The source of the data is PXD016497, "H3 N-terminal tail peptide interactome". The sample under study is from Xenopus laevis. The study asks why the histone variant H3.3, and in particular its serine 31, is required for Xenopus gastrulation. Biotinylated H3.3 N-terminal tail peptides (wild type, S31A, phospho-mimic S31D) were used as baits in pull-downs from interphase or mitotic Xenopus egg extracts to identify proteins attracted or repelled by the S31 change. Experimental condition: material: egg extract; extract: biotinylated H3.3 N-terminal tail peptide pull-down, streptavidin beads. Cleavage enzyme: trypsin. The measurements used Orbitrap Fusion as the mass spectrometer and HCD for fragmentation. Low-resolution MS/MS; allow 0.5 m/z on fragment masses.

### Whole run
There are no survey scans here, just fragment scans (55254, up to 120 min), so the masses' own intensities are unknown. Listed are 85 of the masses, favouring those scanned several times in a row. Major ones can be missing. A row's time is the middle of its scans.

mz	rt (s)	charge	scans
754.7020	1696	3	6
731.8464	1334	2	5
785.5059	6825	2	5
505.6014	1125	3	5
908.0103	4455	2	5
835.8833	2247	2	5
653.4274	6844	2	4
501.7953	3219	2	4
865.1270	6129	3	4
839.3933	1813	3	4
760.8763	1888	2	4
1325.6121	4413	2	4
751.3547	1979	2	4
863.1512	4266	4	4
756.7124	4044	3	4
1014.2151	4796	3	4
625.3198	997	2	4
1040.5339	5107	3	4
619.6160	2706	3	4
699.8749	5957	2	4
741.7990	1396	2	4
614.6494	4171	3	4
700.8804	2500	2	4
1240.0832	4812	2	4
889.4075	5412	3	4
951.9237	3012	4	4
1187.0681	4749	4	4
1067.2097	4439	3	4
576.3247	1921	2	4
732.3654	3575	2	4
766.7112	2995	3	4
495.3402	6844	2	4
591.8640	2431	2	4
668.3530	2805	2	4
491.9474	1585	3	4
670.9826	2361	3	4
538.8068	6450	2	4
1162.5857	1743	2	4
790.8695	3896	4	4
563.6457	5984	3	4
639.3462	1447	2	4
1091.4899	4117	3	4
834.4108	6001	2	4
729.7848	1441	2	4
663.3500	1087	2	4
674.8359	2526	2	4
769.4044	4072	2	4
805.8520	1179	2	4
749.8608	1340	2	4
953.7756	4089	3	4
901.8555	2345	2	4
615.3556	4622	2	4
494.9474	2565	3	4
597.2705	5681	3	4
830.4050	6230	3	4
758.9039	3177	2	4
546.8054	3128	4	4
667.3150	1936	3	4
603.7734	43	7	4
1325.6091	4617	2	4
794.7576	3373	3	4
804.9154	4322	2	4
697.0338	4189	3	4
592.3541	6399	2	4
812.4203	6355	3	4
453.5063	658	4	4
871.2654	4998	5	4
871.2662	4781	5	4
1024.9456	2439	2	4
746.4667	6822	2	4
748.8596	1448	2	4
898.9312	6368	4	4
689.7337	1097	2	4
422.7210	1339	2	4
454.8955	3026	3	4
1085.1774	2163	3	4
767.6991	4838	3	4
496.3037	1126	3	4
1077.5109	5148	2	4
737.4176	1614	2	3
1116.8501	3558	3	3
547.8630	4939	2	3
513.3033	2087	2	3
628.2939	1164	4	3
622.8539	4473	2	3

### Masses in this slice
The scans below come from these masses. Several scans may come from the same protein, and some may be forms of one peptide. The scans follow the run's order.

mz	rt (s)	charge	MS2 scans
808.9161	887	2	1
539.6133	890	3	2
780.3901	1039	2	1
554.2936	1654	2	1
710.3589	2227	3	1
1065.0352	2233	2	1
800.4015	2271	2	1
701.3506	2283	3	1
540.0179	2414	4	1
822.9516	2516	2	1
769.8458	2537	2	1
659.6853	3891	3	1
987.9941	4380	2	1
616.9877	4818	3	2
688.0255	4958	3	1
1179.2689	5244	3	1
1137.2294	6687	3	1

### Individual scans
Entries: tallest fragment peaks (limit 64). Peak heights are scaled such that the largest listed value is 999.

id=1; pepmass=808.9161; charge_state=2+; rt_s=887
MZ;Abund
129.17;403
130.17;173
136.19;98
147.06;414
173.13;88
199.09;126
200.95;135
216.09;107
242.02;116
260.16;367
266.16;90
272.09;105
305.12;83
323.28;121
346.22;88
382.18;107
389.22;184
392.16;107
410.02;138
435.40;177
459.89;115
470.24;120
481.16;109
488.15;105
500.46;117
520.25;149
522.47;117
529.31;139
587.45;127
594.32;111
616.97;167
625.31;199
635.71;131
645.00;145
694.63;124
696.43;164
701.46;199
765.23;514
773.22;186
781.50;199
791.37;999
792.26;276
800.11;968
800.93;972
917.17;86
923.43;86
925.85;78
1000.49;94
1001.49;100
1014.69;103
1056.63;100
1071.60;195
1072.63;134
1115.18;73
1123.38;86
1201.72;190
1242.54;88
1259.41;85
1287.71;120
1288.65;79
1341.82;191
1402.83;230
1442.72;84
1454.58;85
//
Rank 1: QSNSEANLREEVLK
Probability: 99%
Other possibilities: -
Protein: Programmed cell death 6-interacting protein (pdcd6ip, Q9W6C5)
Peaks accounted for: y1 147.06, y2 260.16, y4 488.15, y6 773.22, y9 1071.60, y11 1287.71, y12++ 701.46, b2 216.09, y1-H2O 129.17, y2-H2O 242.02, y4-H2O 470.24, b2-NH3 199.09, b6 or y5 616.97, y8 or b9 1000.49, parent-H2O++ 800.11, y9 M+1 1072.63, y11 M+1 1288.65

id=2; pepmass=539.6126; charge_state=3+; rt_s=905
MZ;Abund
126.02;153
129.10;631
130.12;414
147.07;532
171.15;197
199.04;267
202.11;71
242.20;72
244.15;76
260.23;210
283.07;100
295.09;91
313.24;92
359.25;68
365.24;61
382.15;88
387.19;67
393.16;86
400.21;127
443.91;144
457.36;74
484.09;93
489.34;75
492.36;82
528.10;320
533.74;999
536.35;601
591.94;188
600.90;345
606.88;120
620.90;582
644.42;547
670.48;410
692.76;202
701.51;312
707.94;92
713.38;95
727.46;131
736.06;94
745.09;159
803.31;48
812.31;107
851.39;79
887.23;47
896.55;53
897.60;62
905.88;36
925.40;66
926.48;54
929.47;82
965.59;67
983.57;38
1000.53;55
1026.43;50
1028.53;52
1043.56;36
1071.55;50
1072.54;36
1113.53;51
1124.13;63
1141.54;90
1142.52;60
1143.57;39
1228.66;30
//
Same neutral mass as scan 1, in a different charge state and at about the same time. Recurring here: scan 1's y1, y2, y9 and y12++.
Rank 1: QSNSEANLREEVLK
Probability: 99%
Other possibilities: -
Protein: Programmed cell death 6-interacting protein (pdcd6ip, Q9W6C5)
Peaks accounted for: y1 147.07, y2 260.23, y3 359.25, y6++ 387.19, y7++ 443.91, y9 1071.55, y9++ 536.35, y10++ 600.90, y11++ 644.42, y12++ 701.51, y13++ 745.09, y1-H2O 129.10, y2-H2O 242.20, y10-H2O++ 591.94, b2-NH3 199.04, b3-NH3 313.24, b4-NH3 400.21, b7-H2O 713.38, b11-H2O++ 620.90, b12-H2O++ 670.48, y12-H2O++ or y12-NH3++ 692.76, b13++ or y13-H2O++ 736.06, parent-H2O+++ 533.74, y9 M+1 1072.54

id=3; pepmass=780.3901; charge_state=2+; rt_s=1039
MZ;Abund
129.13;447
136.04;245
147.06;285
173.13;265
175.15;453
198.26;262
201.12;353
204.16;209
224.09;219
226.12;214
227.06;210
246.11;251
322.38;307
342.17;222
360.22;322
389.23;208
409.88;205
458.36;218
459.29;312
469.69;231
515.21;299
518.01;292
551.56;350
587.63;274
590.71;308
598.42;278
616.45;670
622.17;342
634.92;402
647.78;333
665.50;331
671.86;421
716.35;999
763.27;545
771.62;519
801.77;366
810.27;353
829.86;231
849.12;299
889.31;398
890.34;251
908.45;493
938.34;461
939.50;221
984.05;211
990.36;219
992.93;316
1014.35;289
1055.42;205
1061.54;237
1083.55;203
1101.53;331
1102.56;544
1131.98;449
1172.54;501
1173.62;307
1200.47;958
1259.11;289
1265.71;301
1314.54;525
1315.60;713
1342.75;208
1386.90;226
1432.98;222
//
Rank 1: TVSSRYDEYVNVK
Probability: 99%
Other possibilities: -
Protein: Programmed cell death 6-interacting protein (pdcd6ip, Q9W6C5)
Peaks accounted for: y1 147.06, y2 246.11, y3 360.22, y4 459.29, y5 622.17, y8++ 515.21, b2 201.12, b8 938.34, b8++ 469.69, b9 1101.53, b10 1200.47, b11 1314.54, y1-H2O 129.13, y3-H2O 342.17, a2 173.13, parent-H2O++ 771.62, Y immonium 136.04, b8 M+1 939.50

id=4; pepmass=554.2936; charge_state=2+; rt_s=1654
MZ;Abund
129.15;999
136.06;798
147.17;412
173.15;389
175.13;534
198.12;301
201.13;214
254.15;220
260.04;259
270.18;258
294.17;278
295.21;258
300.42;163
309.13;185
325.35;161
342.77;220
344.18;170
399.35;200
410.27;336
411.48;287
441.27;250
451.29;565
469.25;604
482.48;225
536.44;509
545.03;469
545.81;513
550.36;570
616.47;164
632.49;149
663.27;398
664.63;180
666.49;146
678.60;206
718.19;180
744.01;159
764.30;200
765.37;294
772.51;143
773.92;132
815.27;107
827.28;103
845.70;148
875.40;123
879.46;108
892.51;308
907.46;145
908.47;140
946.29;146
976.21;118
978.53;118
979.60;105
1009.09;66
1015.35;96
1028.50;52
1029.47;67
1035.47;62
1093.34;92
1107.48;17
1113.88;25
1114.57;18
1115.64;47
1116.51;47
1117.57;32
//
Rank 1: QSQTIVFER
Probability: 99%
Other possibilities: -
Protein: Protein POF1B isoform X1 (pof1b.L, A0A8J1LI08)
Peaks accounted for: y1 175.13, y3 451.29, y4 550.36, y5 663.27, y6 764.30, y7 892.51, b3 344.18, b2-H2O 198.12, parent-H2O++ 545.03

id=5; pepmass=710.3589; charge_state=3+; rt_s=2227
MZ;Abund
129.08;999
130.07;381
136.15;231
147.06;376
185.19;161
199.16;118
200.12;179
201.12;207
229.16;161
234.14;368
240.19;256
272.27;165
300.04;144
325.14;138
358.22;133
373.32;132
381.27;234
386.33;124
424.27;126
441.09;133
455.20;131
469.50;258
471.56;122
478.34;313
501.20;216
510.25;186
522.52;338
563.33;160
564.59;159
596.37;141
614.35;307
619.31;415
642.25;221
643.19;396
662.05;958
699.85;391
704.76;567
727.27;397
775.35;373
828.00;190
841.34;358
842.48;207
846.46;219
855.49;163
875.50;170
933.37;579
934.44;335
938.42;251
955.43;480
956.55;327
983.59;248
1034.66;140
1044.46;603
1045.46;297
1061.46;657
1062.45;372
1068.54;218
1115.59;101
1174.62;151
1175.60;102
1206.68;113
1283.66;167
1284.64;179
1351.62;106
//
Rank 1: KQEDLLNNIQSAHQEFSK
Probability: 99%
Other possibilities: -
Protein: Programmed cell death 6-interacting protein (pdcd6ip, Q9W6C5)
Peaks accounted for: y1 147.06, y2 234.14, y3 381.27, y4 510.25, y6 775.35, y7 846.46, y8 933.37, y9 1061.46, y10 1174.62, b4 501.20, b5 614.35, b6 727.27, b7 841.34, b8 955.43, b8++ 478.34, b9 1068.54, b11 1283.66, b11++ 642.25, b8-NH3 938.42, a2 229.16, a3 358.22, y1-H2O or b2++ 129.08, b7 M+1 842.48, y8 M+1 934.44, b8 M+1 956.55, y9 M+1 1062.45, y10 M+1 1175.60

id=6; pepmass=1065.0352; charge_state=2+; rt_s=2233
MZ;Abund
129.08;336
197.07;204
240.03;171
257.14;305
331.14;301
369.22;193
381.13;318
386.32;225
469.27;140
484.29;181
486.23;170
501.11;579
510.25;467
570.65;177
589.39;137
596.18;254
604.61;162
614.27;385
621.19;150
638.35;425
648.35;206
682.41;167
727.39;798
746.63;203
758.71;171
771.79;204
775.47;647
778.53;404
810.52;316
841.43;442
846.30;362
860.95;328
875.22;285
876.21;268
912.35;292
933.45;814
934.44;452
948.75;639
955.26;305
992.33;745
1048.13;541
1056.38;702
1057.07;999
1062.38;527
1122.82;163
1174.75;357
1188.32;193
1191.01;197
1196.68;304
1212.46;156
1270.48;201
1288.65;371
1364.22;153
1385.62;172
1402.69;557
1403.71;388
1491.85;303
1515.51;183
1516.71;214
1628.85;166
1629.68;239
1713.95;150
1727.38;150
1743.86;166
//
The same neutral mass as scan 5, in a different charge state and at about the same time. Recurring here: scan 5's b6, b7, y3, y4, y6, y7, y8 and y10.
Rank 1: KQEDLLNNIQSAHQEFSK
Probability: 99%
Other possibilities: -
Protein: Programmed cell death 6-interacting protein (pdcd6ip, Q9W6C5)
Peaks accounted for: y3 381.13, y4 510.25, y5 638.35, y6 775.47, y7 846.30, y8 933.45, y10 1174.75, y11 1288.65, y12 1402.69, y13++ 758.71, y14 1628.85, y15 1743.86, b2 257.14, b3 386.32, b4 501.11, b5 614.27, b6 727.39, b7 841.43, b10 1196.68, b13 1491.85, b13++ 746.63, b14++ 810.52, b15++ 875.22, b16++ 948.75, y1-H2O 129.08, y5-NH3 621.19, y12-NH3 1385.62, b2-NH3 240.03, b3-NH3 369.22, b4-NH3 484.29, b5-H2O 596.18, parent-H2O++ 1056.38, y8 M+1 934.44, y12 M+1 1403.71

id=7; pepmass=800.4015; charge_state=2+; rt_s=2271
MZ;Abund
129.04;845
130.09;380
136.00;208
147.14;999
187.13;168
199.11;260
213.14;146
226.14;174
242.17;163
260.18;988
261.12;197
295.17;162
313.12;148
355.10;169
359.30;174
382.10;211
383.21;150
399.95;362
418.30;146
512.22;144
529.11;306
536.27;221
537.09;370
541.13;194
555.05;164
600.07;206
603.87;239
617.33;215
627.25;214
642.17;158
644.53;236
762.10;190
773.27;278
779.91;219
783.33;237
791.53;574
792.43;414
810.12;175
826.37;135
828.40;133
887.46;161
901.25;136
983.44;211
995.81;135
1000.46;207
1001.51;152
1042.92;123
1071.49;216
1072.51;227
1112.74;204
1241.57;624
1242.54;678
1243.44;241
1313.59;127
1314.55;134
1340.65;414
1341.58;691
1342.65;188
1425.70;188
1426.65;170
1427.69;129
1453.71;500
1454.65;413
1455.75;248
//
Against scan 2, this peptide measures about 17.03 Da lighter. Recurring here: scan 2's y1, y2, y3, y9, y9++ and y11++.
Rank 1: (-17.03)-QSNSEANLREEVLK
Probability: 99%
Other possibilities: -
Protein: Programmed cell death 6-interacting protein (pdcd6ip, Q9W6C5)
Peaks accounted for: y1 147.14, y2 260.18, y3 359.30, y5 617.33, y8 1000.46, y9 1071.49, y9++ 536.27, y11++ 644.53, b2 199.11, b3 313.12, b5 529.11, b9 983.44, b11 1241.57, b12 1340.65, b13 1453.71, y1-H2O 129.04, y2-H2O 242.17, b3-H2O 295.17, b4-H2O 382.10, b5-NH3 512.22, a13 1425.70, parent-H2O++ 791.53, y8 M+1 1001.51, b13 M+1 1454.65

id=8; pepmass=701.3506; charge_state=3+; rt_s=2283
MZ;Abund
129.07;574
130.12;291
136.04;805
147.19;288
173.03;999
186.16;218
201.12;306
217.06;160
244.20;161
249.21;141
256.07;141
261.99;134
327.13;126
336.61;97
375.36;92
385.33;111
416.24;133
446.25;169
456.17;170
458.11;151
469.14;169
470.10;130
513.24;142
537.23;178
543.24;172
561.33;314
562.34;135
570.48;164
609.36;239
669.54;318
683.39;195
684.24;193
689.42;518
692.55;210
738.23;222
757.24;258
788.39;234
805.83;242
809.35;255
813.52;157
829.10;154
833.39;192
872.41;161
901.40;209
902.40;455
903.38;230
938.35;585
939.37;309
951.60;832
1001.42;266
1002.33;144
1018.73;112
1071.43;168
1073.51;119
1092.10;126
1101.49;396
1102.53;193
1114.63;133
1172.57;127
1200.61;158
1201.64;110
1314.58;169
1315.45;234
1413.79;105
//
Relative to scan 3, the neutral mass is about 542.26 Da heavier. Shared peaks include that scan's b2, b8, b9, b10, b11 and y1. Moved by the same mass: that scan's y2 to 788.39 (y7 here), y3 to 902.40 (y8 here).
Rank 1: TVSSRYDEYVNVKDLADK
Probability: 99%
Other possibilities: -
Protein: Programmed cell death 6-interacting protein (pdcd6ip, Q9W6C5)
Peaks accounted for: y1 147.19, y2 261.99, y4 446.25, y5 561.33, y6 689.42, y7 788.39, y8 902.40, y16++ 951.60, b2 201.12, b4 375.36, b7 809.35, b8 938.35, b9 1101.49, b10 1200.61, b11 1314.58, b12 1413.79, b14++ 829.10, y1-H2O 129.07, y2-H2O 244.20, y5-H2O 543.24, b5-H2O 513.24, a2 173.03, y9 or y17++ 1001.42, Y immonium 136.04, y5 M+1 562.34, y8 M+1 903.38, b8 M+1 939.37, b9 M+1 1102.53, b10 M+1 1201.64

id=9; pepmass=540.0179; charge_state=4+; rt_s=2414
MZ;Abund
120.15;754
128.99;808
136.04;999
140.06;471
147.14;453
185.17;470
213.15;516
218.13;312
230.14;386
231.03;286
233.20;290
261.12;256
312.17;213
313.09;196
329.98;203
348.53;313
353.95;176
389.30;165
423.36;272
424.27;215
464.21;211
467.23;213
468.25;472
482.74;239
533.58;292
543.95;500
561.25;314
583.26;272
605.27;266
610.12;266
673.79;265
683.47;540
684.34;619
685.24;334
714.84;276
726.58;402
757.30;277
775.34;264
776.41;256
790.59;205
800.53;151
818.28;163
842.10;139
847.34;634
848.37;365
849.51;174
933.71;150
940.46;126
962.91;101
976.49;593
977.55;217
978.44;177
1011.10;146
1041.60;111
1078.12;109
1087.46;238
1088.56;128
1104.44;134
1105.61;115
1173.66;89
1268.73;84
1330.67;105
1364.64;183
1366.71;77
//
Rank 1: ETVFTKSPYQEYTDHLAK
Probability: 99%
Other possibilities: -
Protein: Small ribosomal subunit protein uS5 (rps2.S, A0A1L8EQX4)
Peaks accounted for: y1 147.14, y2 218.13, y4 468.25, y5 583.26, y6 684.34, y7 847.34, y8 976.49, y9 1104.44, y10+++ 423.36, y11 1364.64, y12++ 726.58, y13++ 790.59, y14+++ 561.25, b6++ 353.95, y1-H2O 128.99, y9-NH3 1087.46, y11-H2O++ 673.79, b2-H2O 213.15, b3-H2O 312.17, b7-H2O 775.34, F immonium 120.15, Y immonium 136.04, y6 M+1 685.24, y7 M+1 848.37, y8 M+1 977.55, y9-NH3 M+1 1088.56, y9 M+1 1105.61

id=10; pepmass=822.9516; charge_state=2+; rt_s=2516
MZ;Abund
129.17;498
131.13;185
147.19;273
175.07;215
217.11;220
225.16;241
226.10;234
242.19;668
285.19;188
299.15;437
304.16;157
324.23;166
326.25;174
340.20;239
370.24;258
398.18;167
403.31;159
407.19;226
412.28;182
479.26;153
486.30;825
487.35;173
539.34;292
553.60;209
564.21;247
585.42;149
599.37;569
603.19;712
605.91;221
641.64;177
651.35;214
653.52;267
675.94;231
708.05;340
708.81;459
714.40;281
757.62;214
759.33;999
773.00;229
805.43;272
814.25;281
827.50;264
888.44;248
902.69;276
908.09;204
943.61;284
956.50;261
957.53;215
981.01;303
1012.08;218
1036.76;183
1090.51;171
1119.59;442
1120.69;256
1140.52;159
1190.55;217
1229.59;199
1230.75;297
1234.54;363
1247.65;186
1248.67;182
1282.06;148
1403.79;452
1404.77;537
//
Rank 1: LQGVQYEIDLPNKK
Probability: 99%
Other possibilities: -
Protein: Copper transport protein ATOX1 (XELAEV_18019975mg, A0A974HQK6)
Peaks accounted for: y1 147.19, y4 486.30, y5 599.37, y6 714.40, y7 827.50, y8 956.50, y9 1119.59, y10 1247.65, y12 1403.79, b2 242.19, b3 299.15, b4 398.18, y1-H2O 129.17, b2-NH3 225.16, a4 370.24, y4 M+1 487.35, y9 M+1 1120.69, y10 M+1 1248.67

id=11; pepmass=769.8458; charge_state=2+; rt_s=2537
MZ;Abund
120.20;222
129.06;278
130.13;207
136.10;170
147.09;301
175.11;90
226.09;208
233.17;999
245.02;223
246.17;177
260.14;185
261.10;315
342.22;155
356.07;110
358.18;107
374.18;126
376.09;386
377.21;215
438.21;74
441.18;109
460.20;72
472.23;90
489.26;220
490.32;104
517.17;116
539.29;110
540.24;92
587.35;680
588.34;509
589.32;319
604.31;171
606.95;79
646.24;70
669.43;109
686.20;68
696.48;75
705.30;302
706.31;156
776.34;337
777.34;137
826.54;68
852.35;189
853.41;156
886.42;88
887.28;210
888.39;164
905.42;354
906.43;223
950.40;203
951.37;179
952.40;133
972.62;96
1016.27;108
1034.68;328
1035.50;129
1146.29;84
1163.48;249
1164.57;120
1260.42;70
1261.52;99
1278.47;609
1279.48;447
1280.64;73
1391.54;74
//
Rank 1: FLDEEEATDNDLK
Probability: 99%
Other possibilities: -
Protein: Programmed cell death 6-interacting protein (pdcd6ip, Q9W6C5)
Peaks accounted for: y1 147.09, y2 260.14, y4 489.26, y5 604.31, y6 705.30, y7 776.34, y8 905.42, y9 1034.68, y10 1163.48, y11 1278.47, y12 1391.54, y12++ 696.48, b2 261.10, b3 376.09, y1-H2O 129.06, y4-NH3 472.23, y11-H2O 1260.42, a2 233.17, b3-H2O or y3-NH3 358.18, y11-NH3 or b11-H2O 1261.52, y6 M+1 706.31, y7 M+1 777.34, y8 M+1 906.43, y9 M+1 1035.50, y10 M+1 1164.57

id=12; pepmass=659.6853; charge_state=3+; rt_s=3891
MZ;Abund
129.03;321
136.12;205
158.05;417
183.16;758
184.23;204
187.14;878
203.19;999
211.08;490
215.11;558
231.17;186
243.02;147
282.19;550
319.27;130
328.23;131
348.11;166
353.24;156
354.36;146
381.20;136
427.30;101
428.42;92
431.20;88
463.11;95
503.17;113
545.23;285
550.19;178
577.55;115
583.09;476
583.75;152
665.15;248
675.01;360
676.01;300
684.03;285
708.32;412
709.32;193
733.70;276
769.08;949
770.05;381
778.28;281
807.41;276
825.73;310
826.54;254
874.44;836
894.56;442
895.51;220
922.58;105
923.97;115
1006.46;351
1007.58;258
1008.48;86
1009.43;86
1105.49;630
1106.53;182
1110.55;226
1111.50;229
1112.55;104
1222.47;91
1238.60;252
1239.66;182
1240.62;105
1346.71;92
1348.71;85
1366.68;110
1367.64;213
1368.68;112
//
Rank 1: MVPLAVQQCLSVYNQRK
Probability: 99%
Other possibilities: -
Protein: Programmed cell death 6-interacting protein (pdcd6ip, Q9W6C5)
Peaks accounted for: y3 431.20, y4 545.23, y5 708.32, y6 807.41, y7 894.56, y9 1110.55, y10 1238.60, y11 1366.68, y11++ 684.03, y12++ 733.70, y13++ 769.08, y14++ 825.73, y15++ 874.44, y15+++ 583.09, y16++ 923.97, b2 231.17, b3 328.23, y1-H2O 129.03, a2 203.19, Y immonium 136.12, y5 M+1 709.32, y7 M+1 895.51, y10 M+1 1239.66

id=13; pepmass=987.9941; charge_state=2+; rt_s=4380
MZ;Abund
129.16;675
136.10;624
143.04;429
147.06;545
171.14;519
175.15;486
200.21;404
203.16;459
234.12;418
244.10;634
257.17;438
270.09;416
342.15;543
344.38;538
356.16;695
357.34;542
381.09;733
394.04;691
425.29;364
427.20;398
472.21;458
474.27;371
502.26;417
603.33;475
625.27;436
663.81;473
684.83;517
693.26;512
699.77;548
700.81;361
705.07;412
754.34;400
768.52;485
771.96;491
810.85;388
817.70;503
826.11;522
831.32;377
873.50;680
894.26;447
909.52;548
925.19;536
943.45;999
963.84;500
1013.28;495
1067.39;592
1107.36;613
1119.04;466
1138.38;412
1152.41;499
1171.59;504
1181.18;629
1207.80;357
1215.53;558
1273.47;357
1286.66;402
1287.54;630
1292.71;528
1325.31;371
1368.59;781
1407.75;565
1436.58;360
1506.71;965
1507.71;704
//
Rank 1: VAQGIGYDEVSYQLAFSK
Probability: 99%
Other possibilities: -
Protein: Exocyst complex component 1 (exoc1.S, A0A8J1M150)
Peaks accounted for: y1 147.06, y2 234.12, y3 381.09, y6 693.26, y8 943.45, y10 1171.59, y11 1286.66, y13 1506.71, b2 171.14, b4 356.16, a2 143.04, Y immonium 136.10, y13 M+1 1507.71

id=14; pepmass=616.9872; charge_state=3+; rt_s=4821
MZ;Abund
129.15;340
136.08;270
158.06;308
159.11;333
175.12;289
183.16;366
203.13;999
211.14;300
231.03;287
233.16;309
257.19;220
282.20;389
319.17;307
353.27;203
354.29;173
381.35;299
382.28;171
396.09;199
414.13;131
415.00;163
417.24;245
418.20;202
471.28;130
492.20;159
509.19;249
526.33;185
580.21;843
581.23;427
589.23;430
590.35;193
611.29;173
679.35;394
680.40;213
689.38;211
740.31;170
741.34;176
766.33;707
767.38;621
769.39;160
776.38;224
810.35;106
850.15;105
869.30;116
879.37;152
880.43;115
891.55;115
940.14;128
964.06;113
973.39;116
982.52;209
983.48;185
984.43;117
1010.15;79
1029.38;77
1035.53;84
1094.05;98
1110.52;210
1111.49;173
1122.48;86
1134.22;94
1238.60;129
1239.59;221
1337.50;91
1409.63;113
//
Against scan 12, this peptide measures about 128.09 Da lighter. Shared peaks include scan 12's b2. Shifted by that mass: scan 12's y4 to 417.24 (y3 here), y5 to 580.21 (y4 here), y6 to 679.35 (y5 here), y7 to 766.33 (y6 here), y9 to 982.52 (y8 here).
Rank 1: MVPLAVQQCLSVYNQR
Probability: 99%
Other possibilities: -
Protein: Programmed cell death 6-interacting protein (pdcd6ip, Q9W6C5)
Peaks accounted for: y1 175.12, y3 417.24, y4 580.21, y5 679.35, y6 766.33, y7 879.37, y8 982.52, y8++ 492.20, y9 1110.52, y10 1238.60, y11 1337.50, y14++ 810.35, b2 231.03, b6 611.29, y1-NH3 158.06, a2 203.13, Y immonium 136.08, y4 M+1 581.23, y5 M+1 680.40, y9 M+1 1111.49

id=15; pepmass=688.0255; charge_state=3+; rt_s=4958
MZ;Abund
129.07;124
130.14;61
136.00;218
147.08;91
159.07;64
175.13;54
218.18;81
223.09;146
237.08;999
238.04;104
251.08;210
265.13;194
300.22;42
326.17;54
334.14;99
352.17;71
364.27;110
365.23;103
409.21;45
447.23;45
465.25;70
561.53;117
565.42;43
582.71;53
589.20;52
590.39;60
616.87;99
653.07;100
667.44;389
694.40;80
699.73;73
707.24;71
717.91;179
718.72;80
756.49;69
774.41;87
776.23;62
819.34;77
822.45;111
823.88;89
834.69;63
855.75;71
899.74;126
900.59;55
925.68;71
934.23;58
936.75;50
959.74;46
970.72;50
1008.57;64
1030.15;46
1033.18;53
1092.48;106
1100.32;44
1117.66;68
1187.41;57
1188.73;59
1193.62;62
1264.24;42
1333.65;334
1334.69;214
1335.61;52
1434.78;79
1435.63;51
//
Rank 1: TYSYLTPDLWKETVFAK
Probability: 99%
Other possibilities: -
Protein: a variant or close relative of Small ribosomal subunit protein uS5 (rps2.S, A0A1L8EQX4)
Peaks accounted for: y1 147.08, y2 218.18, y3 365.23, y5 565.42, y6 694.40, y7 822.45, y8 1008.57, y9++ 561.53, y11 1333.65, y11++ 667.44, y12 1434.78, y12++ 717.91, y13++ 774.41, y15++ 899.74, b2 265.13, b3 352.17, y1-H2O 129.07, y4-NH3 447.23, b3-H2O 334.14, a2 237.08, Y immonium 136.00, W immonium 159.07, y11 M+1 1334.69, y12 M+1 1435.63

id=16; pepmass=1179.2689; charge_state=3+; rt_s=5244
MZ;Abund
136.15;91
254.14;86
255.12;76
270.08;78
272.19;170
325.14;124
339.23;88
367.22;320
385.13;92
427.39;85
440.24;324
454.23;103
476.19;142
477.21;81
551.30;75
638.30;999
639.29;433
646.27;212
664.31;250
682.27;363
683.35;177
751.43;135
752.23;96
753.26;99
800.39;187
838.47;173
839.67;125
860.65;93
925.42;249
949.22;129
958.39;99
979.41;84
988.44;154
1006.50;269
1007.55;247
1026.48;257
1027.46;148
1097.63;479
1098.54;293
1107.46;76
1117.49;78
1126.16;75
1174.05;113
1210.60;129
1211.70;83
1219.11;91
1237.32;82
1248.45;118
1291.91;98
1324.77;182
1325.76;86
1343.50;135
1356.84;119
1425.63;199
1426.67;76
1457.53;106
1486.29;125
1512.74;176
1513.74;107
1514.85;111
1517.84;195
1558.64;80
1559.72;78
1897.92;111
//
Rank 1: EPSAPSIPQVPSYQSAPSSISTNIATSSIPTPAPR
Probability: 99%
Other possibilities: -
Protein: Programmed cell death 6-interacting protein (pdcd6ip, Q9W6C5)
Peaks accounted for: y2 272.19, y4 440.24, y6 638.30, y7 751.43, y8 838.47, y9 925.42, y10 1026.48, y11 1097.63, y12 1210.60, y13 1324.77, y14 1425.63, y15 1512.74, y19++ 949.22, y23++ 1174.05, b4 385.13, b7 682.27, b10 1006.50, y2-H2O 254.14, y3-H2O 325.14, b4-H2O 367.22, b6-H2O 551.30, b7-H2O 664.31, b10-H2O 988.44, a5 or b9++ 454.23, Y immonium 136.15, y6 M+1 639.29, b7 M+1 683.35, y10 M+1 1027.46, y11 M+1 1098.54, y12 M+1 1211.70, y13 M+1 1325.76, y14 M+1 1426.67, y15 M+1 1513.74

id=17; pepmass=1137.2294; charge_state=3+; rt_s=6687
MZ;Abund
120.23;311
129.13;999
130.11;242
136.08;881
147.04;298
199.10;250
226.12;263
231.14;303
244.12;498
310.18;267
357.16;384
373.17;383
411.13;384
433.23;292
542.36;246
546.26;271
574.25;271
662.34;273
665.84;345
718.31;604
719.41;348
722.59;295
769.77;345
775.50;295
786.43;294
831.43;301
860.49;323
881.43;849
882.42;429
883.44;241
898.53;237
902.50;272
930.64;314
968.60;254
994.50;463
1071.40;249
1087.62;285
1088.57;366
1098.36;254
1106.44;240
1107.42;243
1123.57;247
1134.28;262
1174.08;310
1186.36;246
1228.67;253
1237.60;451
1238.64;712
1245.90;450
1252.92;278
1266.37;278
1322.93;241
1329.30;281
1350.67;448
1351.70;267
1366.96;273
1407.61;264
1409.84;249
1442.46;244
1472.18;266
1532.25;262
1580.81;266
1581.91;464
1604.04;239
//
Rank 1: FLTALAQDGAVNEEAISVTELDQIYGSYTYK
Probability: 99%
Other possibilities: -
Protein: Programmed cell death 6-interacting protein (pdcd6ip, Q9W6C5)
Peaks accounted for: y1 147.04, y2 310.18, y3 411.13, y4 574.25, y6 718.31, y7 881.43, y8 994.50, y10 1237.60, y11 1350.67, y13 1580.81, b4 433.23, b5 546.26, b8 860.49, b11 1087.62, y1-H2O 129.13, b27-H2O++ 1409.84, F immonium 120.23, Y immonium 136.08, y6 M+1 719.41, y7 M+1 882.42, y11 M+1 1351.70

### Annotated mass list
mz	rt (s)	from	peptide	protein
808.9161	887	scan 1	QSNSEANLREEVLK	pdcd6ip
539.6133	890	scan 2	QSNSEANLREEVLK	pdcd6ip
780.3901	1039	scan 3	TVSSRYDEYVNVK	pdcd6ip
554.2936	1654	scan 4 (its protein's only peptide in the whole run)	QSQTIVFER	pof1b.L (rests on one peptide)
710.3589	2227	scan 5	KQEDLLNNIQSAHQEFSK	pdcd6ip
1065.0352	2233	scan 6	KQEDLLNNIQSAHQEFSK	pdcd6ip
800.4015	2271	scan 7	(-17.03)-QSNSEANLREEVLK	pdcd6ip
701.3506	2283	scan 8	TVSSRYDEYVNVKDLADK	pdcd6ip
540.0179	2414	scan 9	ETVFTKSPYQEYTDHLAK	rps2.S
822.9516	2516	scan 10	LQGVQYEIDLPNKK	Copper transport protein ATOX1 (A0A974HQK6)
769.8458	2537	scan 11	FLDEEEATDNDLK	pdcd6ip
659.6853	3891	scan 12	MVPLAVQQCLSVYNQRK	pdcd6ip
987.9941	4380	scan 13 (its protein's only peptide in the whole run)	VAQGIGYDEVSYQLAFSK	exoc1.S (rests on one peptide)
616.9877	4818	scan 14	MVPLAVQQCLSVYNQR	pdcd6ip
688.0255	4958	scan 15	TYSYLTPDLWKETVFAK	a variant or close relative of rps2.S
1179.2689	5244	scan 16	EPSAPSIPQVPSYQSAPSSISTNIATSSIPTPAPR	pdcd6ip
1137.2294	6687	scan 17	FLTALAQDGAVNEEAISVTELDQIYGSYTYK	pdcd6ip

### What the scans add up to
- Scans 1, 2, 3, 5, 6, 7, 8, 11, 12, 14, 16 and 17: 9 peptides of Programmed cell death 6-interacting protein (pdcd6ip, Q9W6C5). These scans cover residues 285-302, 357-373, 456-468, 583-613, 620-637, 640-653 and 715-749 of its 867 residues.
- Scans 9 and 15: 2 peptides of Small ribosomal subunit protein uS5 (rps2.S, A0A1L8EQX4) or of its close relatives.